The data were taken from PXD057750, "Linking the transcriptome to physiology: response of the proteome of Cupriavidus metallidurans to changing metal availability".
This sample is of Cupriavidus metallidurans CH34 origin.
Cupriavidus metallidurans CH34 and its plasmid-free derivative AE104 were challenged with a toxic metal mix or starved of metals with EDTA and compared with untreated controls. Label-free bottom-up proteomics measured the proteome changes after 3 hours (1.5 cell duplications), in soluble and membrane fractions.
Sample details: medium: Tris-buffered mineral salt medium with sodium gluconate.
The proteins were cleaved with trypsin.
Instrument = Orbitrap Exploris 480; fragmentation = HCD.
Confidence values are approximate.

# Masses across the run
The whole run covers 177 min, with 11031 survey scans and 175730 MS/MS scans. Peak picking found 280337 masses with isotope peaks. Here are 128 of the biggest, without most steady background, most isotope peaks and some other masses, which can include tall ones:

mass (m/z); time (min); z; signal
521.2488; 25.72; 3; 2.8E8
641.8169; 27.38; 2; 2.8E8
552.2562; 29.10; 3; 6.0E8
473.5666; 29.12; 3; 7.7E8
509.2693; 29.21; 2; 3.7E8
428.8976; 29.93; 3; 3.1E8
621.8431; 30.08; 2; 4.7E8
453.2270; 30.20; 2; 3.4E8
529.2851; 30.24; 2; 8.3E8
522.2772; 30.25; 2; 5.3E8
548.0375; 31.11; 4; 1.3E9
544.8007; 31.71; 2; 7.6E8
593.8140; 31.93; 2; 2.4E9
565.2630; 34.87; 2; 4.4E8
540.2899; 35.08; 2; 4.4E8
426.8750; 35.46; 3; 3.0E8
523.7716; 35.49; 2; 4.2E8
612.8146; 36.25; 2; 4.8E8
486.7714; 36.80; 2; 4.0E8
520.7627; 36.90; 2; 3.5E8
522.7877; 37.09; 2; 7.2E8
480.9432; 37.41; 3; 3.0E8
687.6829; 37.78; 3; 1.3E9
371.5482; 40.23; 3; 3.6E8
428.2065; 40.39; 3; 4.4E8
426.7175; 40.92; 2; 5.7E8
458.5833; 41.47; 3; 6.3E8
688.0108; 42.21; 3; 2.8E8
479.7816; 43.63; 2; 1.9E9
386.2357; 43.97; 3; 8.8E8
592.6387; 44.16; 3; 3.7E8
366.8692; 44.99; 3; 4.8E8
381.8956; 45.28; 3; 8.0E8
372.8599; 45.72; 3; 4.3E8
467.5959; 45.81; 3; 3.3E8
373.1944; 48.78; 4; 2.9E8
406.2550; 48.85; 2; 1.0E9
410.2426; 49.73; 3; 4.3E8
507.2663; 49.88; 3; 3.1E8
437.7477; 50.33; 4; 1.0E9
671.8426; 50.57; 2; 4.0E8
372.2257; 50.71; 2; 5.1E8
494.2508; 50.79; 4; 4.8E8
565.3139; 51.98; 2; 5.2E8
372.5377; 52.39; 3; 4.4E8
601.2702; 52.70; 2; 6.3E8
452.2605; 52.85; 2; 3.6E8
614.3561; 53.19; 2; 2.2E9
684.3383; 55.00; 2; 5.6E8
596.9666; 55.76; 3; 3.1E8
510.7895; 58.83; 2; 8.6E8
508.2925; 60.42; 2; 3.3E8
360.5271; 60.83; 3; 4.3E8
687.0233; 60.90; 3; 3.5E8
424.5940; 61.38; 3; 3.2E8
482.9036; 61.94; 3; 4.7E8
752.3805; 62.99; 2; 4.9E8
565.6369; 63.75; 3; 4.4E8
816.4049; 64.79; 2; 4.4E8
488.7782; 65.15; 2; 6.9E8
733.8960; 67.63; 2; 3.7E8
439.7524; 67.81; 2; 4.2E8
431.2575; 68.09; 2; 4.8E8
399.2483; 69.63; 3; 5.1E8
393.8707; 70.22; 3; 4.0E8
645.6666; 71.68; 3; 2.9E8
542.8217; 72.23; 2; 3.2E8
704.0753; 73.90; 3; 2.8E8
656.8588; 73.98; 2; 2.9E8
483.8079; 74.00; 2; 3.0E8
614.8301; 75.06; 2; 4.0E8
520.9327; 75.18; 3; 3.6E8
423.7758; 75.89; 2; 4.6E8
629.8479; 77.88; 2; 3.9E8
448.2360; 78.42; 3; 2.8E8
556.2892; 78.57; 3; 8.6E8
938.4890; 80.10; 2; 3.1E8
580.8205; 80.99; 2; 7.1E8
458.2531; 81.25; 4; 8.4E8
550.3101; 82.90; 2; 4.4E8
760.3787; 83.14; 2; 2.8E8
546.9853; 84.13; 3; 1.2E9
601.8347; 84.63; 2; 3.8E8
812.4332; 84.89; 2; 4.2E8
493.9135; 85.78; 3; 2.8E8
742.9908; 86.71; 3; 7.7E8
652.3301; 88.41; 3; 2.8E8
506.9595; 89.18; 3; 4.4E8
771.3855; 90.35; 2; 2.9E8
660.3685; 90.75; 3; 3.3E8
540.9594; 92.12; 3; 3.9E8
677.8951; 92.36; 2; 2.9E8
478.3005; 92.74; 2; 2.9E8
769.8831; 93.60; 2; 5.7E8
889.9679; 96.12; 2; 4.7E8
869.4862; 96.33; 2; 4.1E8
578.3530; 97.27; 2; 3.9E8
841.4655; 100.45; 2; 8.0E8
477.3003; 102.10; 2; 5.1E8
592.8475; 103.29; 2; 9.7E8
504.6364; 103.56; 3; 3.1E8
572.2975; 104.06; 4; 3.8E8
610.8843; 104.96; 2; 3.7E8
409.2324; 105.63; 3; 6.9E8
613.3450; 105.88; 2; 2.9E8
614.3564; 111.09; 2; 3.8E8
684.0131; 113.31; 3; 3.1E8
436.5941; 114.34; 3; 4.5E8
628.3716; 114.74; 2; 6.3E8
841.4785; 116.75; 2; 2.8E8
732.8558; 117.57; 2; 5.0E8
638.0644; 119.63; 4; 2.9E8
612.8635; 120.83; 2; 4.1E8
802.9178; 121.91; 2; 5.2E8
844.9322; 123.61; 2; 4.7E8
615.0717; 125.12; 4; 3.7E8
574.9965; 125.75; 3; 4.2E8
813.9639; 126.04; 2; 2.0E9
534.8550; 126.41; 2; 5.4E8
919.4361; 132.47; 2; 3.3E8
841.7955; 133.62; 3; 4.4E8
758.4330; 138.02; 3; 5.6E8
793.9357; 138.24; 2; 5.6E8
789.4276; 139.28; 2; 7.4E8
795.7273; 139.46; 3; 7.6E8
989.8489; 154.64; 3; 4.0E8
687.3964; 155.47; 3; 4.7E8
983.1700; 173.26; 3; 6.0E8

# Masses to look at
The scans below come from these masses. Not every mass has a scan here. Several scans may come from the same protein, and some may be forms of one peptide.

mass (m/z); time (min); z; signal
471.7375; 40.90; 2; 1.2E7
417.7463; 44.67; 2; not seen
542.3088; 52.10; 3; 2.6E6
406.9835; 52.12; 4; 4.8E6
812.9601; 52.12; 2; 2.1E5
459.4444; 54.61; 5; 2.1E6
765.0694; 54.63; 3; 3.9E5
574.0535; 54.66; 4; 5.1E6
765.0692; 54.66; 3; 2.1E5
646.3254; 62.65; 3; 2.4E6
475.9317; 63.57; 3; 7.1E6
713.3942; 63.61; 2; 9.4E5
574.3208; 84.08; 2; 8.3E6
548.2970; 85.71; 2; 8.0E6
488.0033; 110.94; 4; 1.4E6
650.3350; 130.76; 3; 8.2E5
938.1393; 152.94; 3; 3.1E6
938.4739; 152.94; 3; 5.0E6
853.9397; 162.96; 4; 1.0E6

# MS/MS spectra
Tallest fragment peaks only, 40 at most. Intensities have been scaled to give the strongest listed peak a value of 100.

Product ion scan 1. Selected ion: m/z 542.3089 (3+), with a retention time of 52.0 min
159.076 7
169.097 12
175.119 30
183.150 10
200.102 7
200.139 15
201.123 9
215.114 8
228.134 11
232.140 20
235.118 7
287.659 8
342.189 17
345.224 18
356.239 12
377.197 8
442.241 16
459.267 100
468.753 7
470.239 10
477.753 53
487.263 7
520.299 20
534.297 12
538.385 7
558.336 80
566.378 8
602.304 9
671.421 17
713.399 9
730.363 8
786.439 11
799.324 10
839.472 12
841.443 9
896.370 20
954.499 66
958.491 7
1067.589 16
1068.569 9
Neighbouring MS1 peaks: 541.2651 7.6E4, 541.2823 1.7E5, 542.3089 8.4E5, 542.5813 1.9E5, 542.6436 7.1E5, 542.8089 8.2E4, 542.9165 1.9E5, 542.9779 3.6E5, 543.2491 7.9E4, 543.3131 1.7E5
Sequence: AKRPLTGDDLVNIGR (99%)
From: Peptidase M20 dimerisation domain-containing protein (Rmet_4890, Q1LDM4)
Identified fragments: 459.267 y4, 558.336 y5, 954.499 b9, 477.753 b9²⁺, 175.119 y1, 232.140 y2, 345.224 y3, 671.421 y6, 1067.589 b10, 442.241 y4-NH3, 200.139 b2, 839.472 b8, 534.297 b10²⁺, 356.239 b3, 228.134 int. NI, 786.439 y7, 713.399 y13²⁺, 215.114 y2-NH3, 566.378 b5, 958.491 y9, 538.385 a5, 159.076 int. TG, 468.753 b9-H2O²⁺
Probably mixed in: GRQPYQPC(cam)FDAMR, 3+, precursor 542.58. Ions: 342.189 b3, 377.197 y3, 602.304 b5, 730.363 b6, 799.324 y6, 896.370 y7

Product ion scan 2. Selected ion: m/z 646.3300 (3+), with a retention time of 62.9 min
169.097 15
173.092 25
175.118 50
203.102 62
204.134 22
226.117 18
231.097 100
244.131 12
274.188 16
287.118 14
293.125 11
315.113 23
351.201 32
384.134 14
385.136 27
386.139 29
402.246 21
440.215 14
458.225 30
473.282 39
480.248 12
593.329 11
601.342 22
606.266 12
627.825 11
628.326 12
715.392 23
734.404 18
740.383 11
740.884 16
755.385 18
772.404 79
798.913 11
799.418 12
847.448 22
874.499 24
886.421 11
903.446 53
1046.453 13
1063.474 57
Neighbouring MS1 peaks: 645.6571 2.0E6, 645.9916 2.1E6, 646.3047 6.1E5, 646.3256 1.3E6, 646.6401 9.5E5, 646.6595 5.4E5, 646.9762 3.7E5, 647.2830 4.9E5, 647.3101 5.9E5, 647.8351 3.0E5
Sequence: DDKVPQHENPAIIEFGK (90%)
From: Peptidase M20 dimerisation domain-containing protein (Rmet_4890, Q1LDM4)
Identified fragments: 1063.474 b9, 351.201 y3, 458.225 b4, 874.499 y8, 204.134 y2, 740.884 y13²⁺ M+1, 440.215 b4-H2O, 1046.453 b9-NH3, 628.326 y11²⁺ M+1, 606.266 int. PQHEN, 480.248 y4, 593.329 y5, 740.383 y13²⁺, 627.825 y11²⁺
Probably mixed in: TEMPGC(cam)SLC(cam)MGNQAQVR, 3+, precursor 646.95. Ions: 175.118 y1, 231.097 b2, 274.188 y2, 402.246 y3, 473.282 y4, 601.342 y5, 772.404 y7, 903.446 y8

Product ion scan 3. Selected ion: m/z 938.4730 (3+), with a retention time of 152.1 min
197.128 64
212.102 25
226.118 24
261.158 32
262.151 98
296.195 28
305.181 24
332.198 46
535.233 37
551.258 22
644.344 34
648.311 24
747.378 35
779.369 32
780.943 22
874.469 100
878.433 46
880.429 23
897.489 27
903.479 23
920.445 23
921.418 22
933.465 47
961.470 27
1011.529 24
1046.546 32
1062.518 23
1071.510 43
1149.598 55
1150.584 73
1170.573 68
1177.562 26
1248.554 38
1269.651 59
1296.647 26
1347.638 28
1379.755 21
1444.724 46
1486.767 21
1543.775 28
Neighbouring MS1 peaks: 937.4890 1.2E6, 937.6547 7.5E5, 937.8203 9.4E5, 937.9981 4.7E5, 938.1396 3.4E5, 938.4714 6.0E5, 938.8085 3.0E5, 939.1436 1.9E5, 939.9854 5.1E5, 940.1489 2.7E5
Sequence: DTFGILTHADVVPVVADEWVLDDGTK at M+1 (90%)
From: Peptidase M20 dimerisation domain-containing protein (Rmet_4890, Q1LDM4)
Identified fragments: 1170.573 b11, 1269.651 b12, 933.465 y8, 1071.510 b10, 1248.554 y11, 535.233 y5, 747.378 y7, 296.195 int. VVP, 1347.638 y12, 1543.775 y14, 305.181 y3, 648.311 y6, 920.445 y17-NH3²⁺, 1062.518 y9

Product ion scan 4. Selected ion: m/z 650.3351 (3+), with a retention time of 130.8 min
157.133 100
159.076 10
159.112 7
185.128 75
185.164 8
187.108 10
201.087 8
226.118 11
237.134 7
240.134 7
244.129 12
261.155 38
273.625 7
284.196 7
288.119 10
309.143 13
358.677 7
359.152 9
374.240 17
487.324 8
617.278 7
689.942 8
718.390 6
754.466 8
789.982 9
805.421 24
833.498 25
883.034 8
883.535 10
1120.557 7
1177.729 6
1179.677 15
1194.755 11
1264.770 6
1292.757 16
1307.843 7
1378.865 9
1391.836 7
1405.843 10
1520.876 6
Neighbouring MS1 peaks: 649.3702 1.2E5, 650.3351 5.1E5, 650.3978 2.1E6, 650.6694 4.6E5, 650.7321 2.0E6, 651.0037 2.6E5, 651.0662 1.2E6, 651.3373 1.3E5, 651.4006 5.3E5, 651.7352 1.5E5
Sequence: VHN(deam)GHAVLDSISEMVALR (85%)
From: Peptidase M20 dimerisation domain-containing protein (Rmet_4890, Q1LDM4)
Identified fragments: 805.421 y7, 309.143 b6²⁺, 1120.557 y10, 273.625 b5²⁺, 237.134 b2, 358.677 b7²⁺, 617.278 b6, 718.390 y6

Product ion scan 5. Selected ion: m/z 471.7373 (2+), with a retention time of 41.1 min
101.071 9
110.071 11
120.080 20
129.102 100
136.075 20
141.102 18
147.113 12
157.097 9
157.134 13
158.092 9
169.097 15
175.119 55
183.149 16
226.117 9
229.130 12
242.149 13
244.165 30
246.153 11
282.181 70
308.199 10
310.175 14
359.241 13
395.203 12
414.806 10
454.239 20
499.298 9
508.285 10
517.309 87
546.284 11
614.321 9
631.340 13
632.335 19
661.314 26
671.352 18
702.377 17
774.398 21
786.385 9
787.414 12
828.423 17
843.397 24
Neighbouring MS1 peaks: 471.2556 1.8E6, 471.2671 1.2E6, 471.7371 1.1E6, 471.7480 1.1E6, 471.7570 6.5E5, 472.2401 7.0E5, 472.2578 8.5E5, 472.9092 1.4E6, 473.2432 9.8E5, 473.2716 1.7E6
Sequence: VGDYLYGR (99%)
From: Peptidase M20 dimerisation domain-containing protein (Rmet_4890, Q1LDM4)
Identified fragments: 129.102 a2, 175.119 y1, 843.397 y7, 136.075 immonium Y, 671.352 y5, 395.203 y3, 508.285 y4, 158.092 y1-NH3, 157.097 b2
Probably mixed in: APIDLEER, 2+, precursor 471.75. Ions: 169.097 b2, 282.181 b3, 546.284 y4, 661.314 y5, 774.398 y6

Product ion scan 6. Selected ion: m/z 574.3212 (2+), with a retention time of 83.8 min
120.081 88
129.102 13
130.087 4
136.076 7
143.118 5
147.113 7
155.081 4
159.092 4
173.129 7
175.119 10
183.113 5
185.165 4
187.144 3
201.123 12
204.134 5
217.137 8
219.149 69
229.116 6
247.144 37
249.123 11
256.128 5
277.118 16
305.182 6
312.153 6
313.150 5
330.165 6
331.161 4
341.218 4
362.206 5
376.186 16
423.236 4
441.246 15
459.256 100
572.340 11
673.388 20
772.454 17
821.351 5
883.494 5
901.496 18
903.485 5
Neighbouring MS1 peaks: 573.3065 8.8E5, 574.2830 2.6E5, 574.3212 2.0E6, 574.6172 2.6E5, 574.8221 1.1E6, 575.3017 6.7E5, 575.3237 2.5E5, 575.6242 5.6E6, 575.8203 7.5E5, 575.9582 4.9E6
Sequence: VFEVTLPGTGK (99%)
From: Peptidase M20 dimerisation domain-containing protein (Rmet_4890, Q1LDM4)
Identified fragments: 459.256 y5, 120.081 immonium F, 219.149 a2, 247.144 b2, 673.388 y7, 901.496 y9, 772.454 y8, 277.118 int. FE, 376.186 b3, 441.246 y5-H2O, 129.102 y1-H2O, 201.123 int. VT, 572.340 y6, 249.123 int. FE-CO, 173.129 int. VT-CO, 147.113 y1, 305.182 y3, 229.116 int. EV, 330.165 int. EVT, 312.153 int. EVT-H2O, 204.134 y2, 256.128 int. PGT, 313.150 int. PGTG, 883.494 y9-H2O, 183.113 int. VT-H2O, 362.206 y4, 130.087 y1-NH3, 155.081 int. PG

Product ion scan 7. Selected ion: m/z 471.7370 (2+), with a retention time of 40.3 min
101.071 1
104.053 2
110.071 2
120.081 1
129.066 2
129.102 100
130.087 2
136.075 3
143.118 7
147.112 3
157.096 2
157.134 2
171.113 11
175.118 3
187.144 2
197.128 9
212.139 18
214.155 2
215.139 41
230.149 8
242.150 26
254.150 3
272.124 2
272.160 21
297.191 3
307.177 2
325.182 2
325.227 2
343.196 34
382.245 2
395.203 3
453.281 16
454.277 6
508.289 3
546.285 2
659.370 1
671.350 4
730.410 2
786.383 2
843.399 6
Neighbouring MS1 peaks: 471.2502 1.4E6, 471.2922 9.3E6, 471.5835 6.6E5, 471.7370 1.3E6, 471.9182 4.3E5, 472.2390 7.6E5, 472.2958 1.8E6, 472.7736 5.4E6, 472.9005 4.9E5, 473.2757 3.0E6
Same precursor as scan 5. Shared peaks include scan 5's b2, y1, y3, y4, y5 and y7.
Sequence: VGDYLYGR (99%)
From: Peptidase M20 dimerisation domain-containing protein (Rmet_4890, Q1LDM4)
Identified fragments: 129.102 a2, 843.399 y7, 671.350 y5, 136.075 immonium Y, 395.203 y3, 175.118 y1, 508.289 y4, 786.383 y6, 157.096 b2, 272.124 b3

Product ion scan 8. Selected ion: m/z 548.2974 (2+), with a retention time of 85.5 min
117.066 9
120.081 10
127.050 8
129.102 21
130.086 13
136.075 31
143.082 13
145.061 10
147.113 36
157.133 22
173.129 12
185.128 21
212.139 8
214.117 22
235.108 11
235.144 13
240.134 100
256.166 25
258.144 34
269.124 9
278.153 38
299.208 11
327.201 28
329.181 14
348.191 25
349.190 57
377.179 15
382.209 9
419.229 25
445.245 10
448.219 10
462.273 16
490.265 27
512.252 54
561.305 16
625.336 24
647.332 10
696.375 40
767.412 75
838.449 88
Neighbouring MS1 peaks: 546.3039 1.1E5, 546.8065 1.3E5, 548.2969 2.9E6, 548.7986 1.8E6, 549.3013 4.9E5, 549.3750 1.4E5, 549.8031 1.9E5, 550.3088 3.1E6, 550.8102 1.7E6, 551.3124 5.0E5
Sequence: GSIAAALYAMK (99%)
From: Peptidase M20 dimerisation domain-containing protein (Rmet_4890, Q1LDM4)
Identified fragments: 240.134 b3-H2O, 838.449 y8, 767.412 y7, 349.190 y3, 512.252 y4, 696.375 y6, 278.153 y2, 147.113 y1, 258.144 b3, 136.075 immonium Y, 327.201 int. IAAA, 348.191 int. ALY, 419.229 int. AALY, 256.166 int. IAA, 625.336 y5, 214.117 int. AAA, 157.133 int. IA-CO, 185.128 int. IA, 129.102 y1-H2O, 329.181 b4, 130.086 y1-NH3, 143.082 int. AA, 235.108 int. YA, 145.061 b2, 117.066 a2, 382.209 b5-H2O, 127.050 b2-H2O

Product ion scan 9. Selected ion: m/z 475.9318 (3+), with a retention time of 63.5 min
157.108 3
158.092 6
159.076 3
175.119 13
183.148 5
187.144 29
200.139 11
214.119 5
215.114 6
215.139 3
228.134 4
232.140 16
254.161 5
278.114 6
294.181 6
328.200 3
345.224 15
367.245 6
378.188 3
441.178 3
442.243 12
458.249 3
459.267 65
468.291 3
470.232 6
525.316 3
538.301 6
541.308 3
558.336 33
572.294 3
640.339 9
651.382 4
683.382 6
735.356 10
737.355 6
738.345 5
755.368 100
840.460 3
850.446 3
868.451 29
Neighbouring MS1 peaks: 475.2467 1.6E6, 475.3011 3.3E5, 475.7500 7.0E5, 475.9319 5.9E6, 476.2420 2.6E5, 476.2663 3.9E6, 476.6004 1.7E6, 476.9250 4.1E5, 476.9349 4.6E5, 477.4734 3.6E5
Relative to scan 1, this peptide measures about 199.13 Da lighter. Shared peaks include that scan's y1, y2, y3, y4 and y5. Shifted by that mass, divided by the ion's charge: that scan's b5 to 367.245 (b3 here), b8 to 640.339 (b6 here), b9 to 755.368 (b7 here), b9²⁺ to 378.188 (b7²⁺ here), b10 to 868.451 (b8 here).
Sequence: RPLTGDDLVNIGR (99%)
From: Peptidase M20 dimerisation domain-containing protein (Rmet_4890, Q1LDM4)
Identified fragments: 755.368 b7, 459.267 y4, 558.336 y5, 868.451 b8, 187.144 int. LT-CO, 232.140 y2, 345.224 y3, 175.119 y1, 442.243 y4-NH3, 200.139 int. NI-CO, 640.339 b6, 737.355 b7-H2O, 158.092 y1-NH3, 215.114 y2-NH3, 367.245 b3, 254.161 b2, 738.345 b7-NH3, 214.119 int. VN, 228.134 int. NI, 840.460 a8, 525.316 b5, 541.308 y5-NH3, 328.200 y3-NH3, 850.446 b8-H2O, 159.076 int. TG, 215.139 int. LT, 468.291 b4, 157.108 y1-H2O, 378.188 b7²⁺

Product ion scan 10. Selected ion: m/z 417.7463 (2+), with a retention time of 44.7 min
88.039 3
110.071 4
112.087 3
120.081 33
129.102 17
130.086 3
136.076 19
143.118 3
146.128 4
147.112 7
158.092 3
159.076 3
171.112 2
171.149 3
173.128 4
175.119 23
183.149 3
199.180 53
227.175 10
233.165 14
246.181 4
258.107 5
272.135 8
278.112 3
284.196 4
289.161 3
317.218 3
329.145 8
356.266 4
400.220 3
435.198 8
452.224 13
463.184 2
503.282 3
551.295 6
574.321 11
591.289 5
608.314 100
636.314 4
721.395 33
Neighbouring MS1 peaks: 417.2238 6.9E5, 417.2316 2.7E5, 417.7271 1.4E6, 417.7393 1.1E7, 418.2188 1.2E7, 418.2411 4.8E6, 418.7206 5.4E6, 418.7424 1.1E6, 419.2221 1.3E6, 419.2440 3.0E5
Sequence: LLGVYNR (99%)
From: Peptidase M20 dimerisation domain-containing protein (Rmet_4890, Q1LDM4)
Identified fragments: 608.314 y5, 199.180 a2, 721.395 y6, 175.119 y1, 136.076 immonium Y, 452.224 y3, 227.175 b2, 435.198 y3-NH3, 272.135 y2-NH3, 551.295 y4, 591.289 y5-NH3, 284.196 b3, 158.092 y1-NH3, 289.161 y2, 143.118 int. LG-CO, 278.112 int. YN, 112.087 immonium R-NH3, 171.112 int. LG

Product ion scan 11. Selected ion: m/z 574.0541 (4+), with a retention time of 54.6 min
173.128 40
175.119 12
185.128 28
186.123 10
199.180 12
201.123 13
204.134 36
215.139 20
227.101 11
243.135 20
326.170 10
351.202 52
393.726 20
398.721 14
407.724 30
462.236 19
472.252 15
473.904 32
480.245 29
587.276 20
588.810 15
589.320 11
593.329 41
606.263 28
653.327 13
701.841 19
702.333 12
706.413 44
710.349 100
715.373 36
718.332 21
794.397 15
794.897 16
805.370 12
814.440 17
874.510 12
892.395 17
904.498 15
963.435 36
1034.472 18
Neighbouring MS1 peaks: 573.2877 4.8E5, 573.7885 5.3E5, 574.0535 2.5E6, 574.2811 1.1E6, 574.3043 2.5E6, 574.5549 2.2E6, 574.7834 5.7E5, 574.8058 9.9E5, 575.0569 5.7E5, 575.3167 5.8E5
Relative to scan 2, the neutral mass is about 356.22 Da heavier. The peaks in common include that scan's y2, y3, y4, y5 and y8. Shifted by that mass: scan 2's b4 to 814.440 (b7 here).
Sequence: TVRDDKVPQHENPAIIEFGK (99%)
From: Peptidase M20 dimerisation domain-containing protein (Rmet_4890, Q1LDM4)
Identified fragments: 710.349 b12²⁺, 351.202 y3, 706.413 y6, 593.329 y5, 173.128 a2, 715.373 b6, 204.134 y2, 473.904 b12³⁺, 407.724 b7²⁺, 480.245 y4, 185.128 int. AI, 606.263 int. PQHEN, 587.276 b5, 243.135 int. IE, 215.139 int. IE-CO, 701.841 b12-NH3²⁺, 462.236 y4-H2O, 814.440 b7, 794.897 b14²⁺ M+1, 588.810 b10²⁺, 794.397 b14²⁺, 472.252 b4, 398.721 b7-H2O²⁺, 201.123 b2, 653.327 b11²⁺, 874.510 y8, 186.123 y2-H2O

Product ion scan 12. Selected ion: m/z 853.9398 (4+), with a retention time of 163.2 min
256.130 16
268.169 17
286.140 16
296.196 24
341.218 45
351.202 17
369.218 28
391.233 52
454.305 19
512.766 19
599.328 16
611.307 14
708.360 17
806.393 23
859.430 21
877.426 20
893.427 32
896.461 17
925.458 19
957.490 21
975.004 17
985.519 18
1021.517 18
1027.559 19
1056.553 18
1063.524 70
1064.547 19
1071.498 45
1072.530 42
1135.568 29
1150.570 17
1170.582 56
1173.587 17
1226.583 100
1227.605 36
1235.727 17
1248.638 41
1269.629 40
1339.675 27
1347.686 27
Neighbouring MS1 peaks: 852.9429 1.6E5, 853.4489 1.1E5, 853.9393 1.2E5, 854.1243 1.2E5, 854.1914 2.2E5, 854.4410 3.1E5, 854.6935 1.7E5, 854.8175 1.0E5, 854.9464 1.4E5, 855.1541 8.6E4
Sequence: DTFGILTHADVVPVVADEWVLDDGTKLDPFK (60%)
From: Peptidase M20 dimerisation domain-containing protein (Rmet_4890, Q1LDM4), if the peptide is right
Identified fragments: 1063.524 y19-H2O²⁺, 1170.582 b11, 391.233 y3, 1071.498 b10, 1072.530 y19²⁺, 1248.638 y11, 1269.629 b12, 1135.568 y10, 1347.686 y12, 296.196 int. VVP, 286.140 int. ADV

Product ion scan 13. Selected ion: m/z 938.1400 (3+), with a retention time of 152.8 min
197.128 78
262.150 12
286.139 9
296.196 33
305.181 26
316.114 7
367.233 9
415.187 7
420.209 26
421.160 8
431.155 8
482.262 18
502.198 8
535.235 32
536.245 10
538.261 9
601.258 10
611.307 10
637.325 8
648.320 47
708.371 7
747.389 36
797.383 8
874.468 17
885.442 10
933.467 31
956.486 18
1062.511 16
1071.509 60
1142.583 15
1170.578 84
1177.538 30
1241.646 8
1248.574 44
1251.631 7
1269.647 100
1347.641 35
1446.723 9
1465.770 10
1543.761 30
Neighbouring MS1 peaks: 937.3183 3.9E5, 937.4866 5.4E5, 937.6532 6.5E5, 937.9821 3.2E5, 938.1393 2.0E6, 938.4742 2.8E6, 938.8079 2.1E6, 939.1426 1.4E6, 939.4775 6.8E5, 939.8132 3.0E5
Sequence: DTFGILTHADVVPVVADEWVLDDGTK (99%)
From: Peptidase M20 dimerisation domain-containing protein (Rmet_4890, Q1LDM4)
Identified fragments: 1269.647 b12, 1170.578 b11, 197.128 int. VP, 1071.509 b10, 648.320 y6, 1248.574 y11, 747.389 y7, 1347.641 y12, 296.196 int. VVP, 535.235 y5, 933.467 y8, 1543.761 y14, 1177.538 y10, 420.209 y4, 305.181 y3, 482.262 int. PVVAD, 956.486 b9, 1062.511 y9, 1142.583 a11, 611.307 int. PVVADE, 885.442 b8, 1465.770 b14, 286.139 int. ADV, 1446.723 y13, 367.233 int. PVVA, 1241.646 a12, 431.155 int. DEW, 1251.631 b12-H2O, 316.114 int. ADE

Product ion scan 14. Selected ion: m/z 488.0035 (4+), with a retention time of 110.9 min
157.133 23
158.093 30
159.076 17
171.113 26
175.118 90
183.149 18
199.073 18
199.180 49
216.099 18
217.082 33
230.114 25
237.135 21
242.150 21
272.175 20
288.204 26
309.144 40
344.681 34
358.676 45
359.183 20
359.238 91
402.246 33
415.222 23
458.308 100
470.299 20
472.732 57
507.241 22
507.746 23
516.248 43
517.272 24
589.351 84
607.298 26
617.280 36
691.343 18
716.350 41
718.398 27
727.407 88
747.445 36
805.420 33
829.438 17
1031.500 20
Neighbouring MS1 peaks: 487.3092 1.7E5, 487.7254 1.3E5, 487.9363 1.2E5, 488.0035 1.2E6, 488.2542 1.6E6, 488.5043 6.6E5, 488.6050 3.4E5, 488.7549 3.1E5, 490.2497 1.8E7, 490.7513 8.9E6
Same neutral mass as scan 4, in a different charge state, but 20 min earlier. The peaks in common include that scan's b2, b6, b6²⁺, b7²⁺, y6 and y7.
Sequence: VHN(deam)GHAVLDSISEMVALR (95%)
From: Peptidase M20 dimerisation domain-containing protein (Rmet_4890, Q1LDM4)
Identified fragments: 458.308 y4, 359.238 y3, 175.118 y1, 589.351 y5, 472.732 b9²⁺, 358.676 b7²⁺, 516.248 b10²⁺, 716.350 b7, 309.144 b6²⁺, 617.280 b6, 805.420 y7, 217.082 int. SE, 158.093 y1-NH3, 718.398 y6, 288.204 y2, 171.113 int. AV, 607.298 b12-H2O²⁺, 415.222 b8²⁺, 507.746 b10-H2O²⁺ M+1, 507.241 b10-H2O²⁺, 237.135 b2, 1031.500 b10, 199.073 int. SE-H2O, 829.438 b8

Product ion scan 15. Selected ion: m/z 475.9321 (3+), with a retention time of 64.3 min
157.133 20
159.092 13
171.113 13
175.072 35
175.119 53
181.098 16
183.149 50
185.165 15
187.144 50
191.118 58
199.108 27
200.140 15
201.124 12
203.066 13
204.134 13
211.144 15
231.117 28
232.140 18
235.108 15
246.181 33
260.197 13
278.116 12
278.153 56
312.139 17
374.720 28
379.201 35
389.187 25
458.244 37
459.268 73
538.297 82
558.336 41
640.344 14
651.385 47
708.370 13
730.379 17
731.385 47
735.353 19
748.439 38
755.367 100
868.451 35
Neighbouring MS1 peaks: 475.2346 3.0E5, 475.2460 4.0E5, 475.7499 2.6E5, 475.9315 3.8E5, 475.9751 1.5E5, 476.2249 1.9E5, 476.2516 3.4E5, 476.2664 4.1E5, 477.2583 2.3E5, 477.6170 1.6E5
The same precursor as scan 9. Recurring here: that scan's b6, b7, b8, y1, y2, y4 and y5.
Sequence: RPLTGDDLVNIGR (99%)
From: Peptidase M20 dimerisation domain-containing protein (Rmet_4890, Q1LDM4)
Identified fragments: 755.367 b7, 459.268 y4, 175.119 y1, 558.336 y5, 868.451 b8, 232.140 y2, 640.344 b6

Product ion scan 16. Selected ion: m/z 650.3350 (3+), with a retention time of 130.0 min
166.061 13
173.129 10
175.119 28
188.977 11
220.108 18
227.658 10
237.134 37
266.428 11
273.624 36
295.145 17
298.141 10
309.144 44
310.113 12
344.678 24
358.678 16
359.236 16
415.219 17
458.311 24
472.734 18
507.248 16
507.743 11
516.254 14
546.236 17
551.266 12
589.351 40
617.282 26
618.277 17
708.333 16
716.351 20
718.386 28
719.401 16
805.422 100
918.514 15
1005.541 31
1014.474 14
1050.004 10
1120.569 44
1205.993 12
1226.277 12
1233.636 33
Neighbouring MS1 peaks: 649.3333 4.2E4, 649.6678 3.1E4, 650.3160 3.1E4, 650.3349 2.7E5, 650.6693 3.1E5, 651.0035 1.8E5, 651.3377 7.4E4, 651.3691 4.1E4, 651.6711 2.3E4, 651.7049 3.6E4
The same precursor as scan 4. The peaks in common include that scan's b2, b5²⁺, b6, b6²⁺, b7²⁺, y6, y7 and y10.
Sequence: VHN(deam)GHAVLDSISEMVALR (95%)
From: Peptidase M20 dimerisation domain-containing protein (Rmet_4890, Q1LDM4)
Identified fragments: 805.422 y7, 309.144 b6²⁺, 1120.569 y10, 589.351 y5, 237.134 b2, 273.624 b5²⁺, 1233.636 y11, 1005.541 y9, 175.119 y1, 718.386 y6, 617.282 b6, 458.311 y4, 716.351 b7, 472.734 b9²⁺, 546.236 b5, 415.219 b8²⁺, 507.248 b10-H2O²⁺, 358.678 b7²⁺, 359.236 y3, 918.514 y8, 516.254 b10²⁺, 1014.474 b10-NH3, 310.113 int. HN(deam)G, 507.743 b10-NH3²⁺

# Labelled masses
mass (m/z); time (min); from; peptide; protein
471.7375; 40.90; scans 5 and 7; VGDYLYGR; Peptidase M20 dimerisation domain-containing protein (Q1LDM4)
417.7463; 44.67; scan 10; LLGVYNR; Peptidase M20 dimerisation domain-containing protein (Q1LDM4)
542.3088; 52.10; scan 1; AKRPLTGDDLVNIGR; Peptidase M20 dimerisation domain-containing protein (Q1LDM4)
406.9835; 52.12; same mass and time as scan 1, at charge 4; AKRPLTGDDLVNIGR; Peptidase M20 dimerisation domain-containing protein (Q1LDM4)
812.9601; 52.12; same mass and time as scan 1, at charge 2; AKRPLTGDDLVNIGR; Peptidase M20 dimerisation domain-containing protein (Q1LDM4)
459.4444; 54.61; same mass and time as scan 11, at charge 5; TVRDDKVPQHENPAIIEFGK; Peptidase M20 dimerisation domain-containing protein (Q1LDM4)
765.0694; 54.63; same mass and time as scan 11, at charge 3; TVRDDKVPQHENPAIIEFGK; Peptidase M20 dimerisation domain-containing protein (Q1LDM4)
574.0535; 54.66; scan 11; TVRDDKVPQHENPAIIEFGK; Peptidase M20 dimerisation domain-containing protein (Q1LDM4)
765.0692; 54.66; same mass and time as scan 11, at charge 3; TVRDDKVPQHENPAIIEFGK; Peptidase M20 dimerisation domain-containing protein (Q1LDM4)
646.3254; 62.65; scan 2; DDKVPQHENPAIIEFGK; Peptidase M20 dimerisation domain-containing protein (Q1LDM4)
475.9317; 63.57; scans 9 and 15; RPLTGDDLVNIGR; Peptidase M20 dimerisation domain-containing protein (Q1LDM4)
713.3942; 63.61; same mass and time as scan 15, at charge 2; RPLTGDDLVNIGR; Peptidase M20 dimerisation domain-containing protein (Q1LDM4)
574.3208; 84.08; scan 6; VFEVTLPGTGK; Peptidase M20 dimerisation domain-containing protein (Q1LDM4)
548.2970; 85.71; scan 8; GSIAAALYAMK; Peptidase M20 dimerisation domain-containing protein (Q1LDM4)
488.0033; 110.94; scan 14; VHN(deam)GHAVLDSISEMVALR; Peptidase M20 dimerisation domain-containing protein (Q1LDM4)
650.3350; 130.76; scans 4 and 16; VHN(deam)GHAVLDSISEMVALR; Peptidase M20 dimerisation domain-containing protein (Q1LDM4)
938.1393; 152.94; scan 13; DTFGILTHADVVPVVADEWVLDDGTK; Peptidase M20 dimerisation domain-containing protein (Q1LDM4)
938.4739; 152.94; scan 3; DTFGILTHADVVPVVADEWVLDDGTK at M+1; Peptidase M20 dimerisation domain-containing protein (Q1LDM4)
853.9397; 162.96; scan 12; DTFGILTHADVVPVVADEWVLDDGTKLDPFK (uncertain); Peptidase M20 dimerisation domain-containing protein (Q1LDM4), if the peptide is right

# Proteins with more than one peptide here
- Scans 1, 2, 3, 4, 5, 6, 7, 8, 9, 10, 11, 13, 14, 15 and 16: 10 peptides of Peptidase M20 dimerisation domain-containing protein (Rmet_4890, Q1LDM4). These scans cover residues 75-134, 154-190, 199-206 and 213-223 of its 579 residues. Scan 12 may belong here too.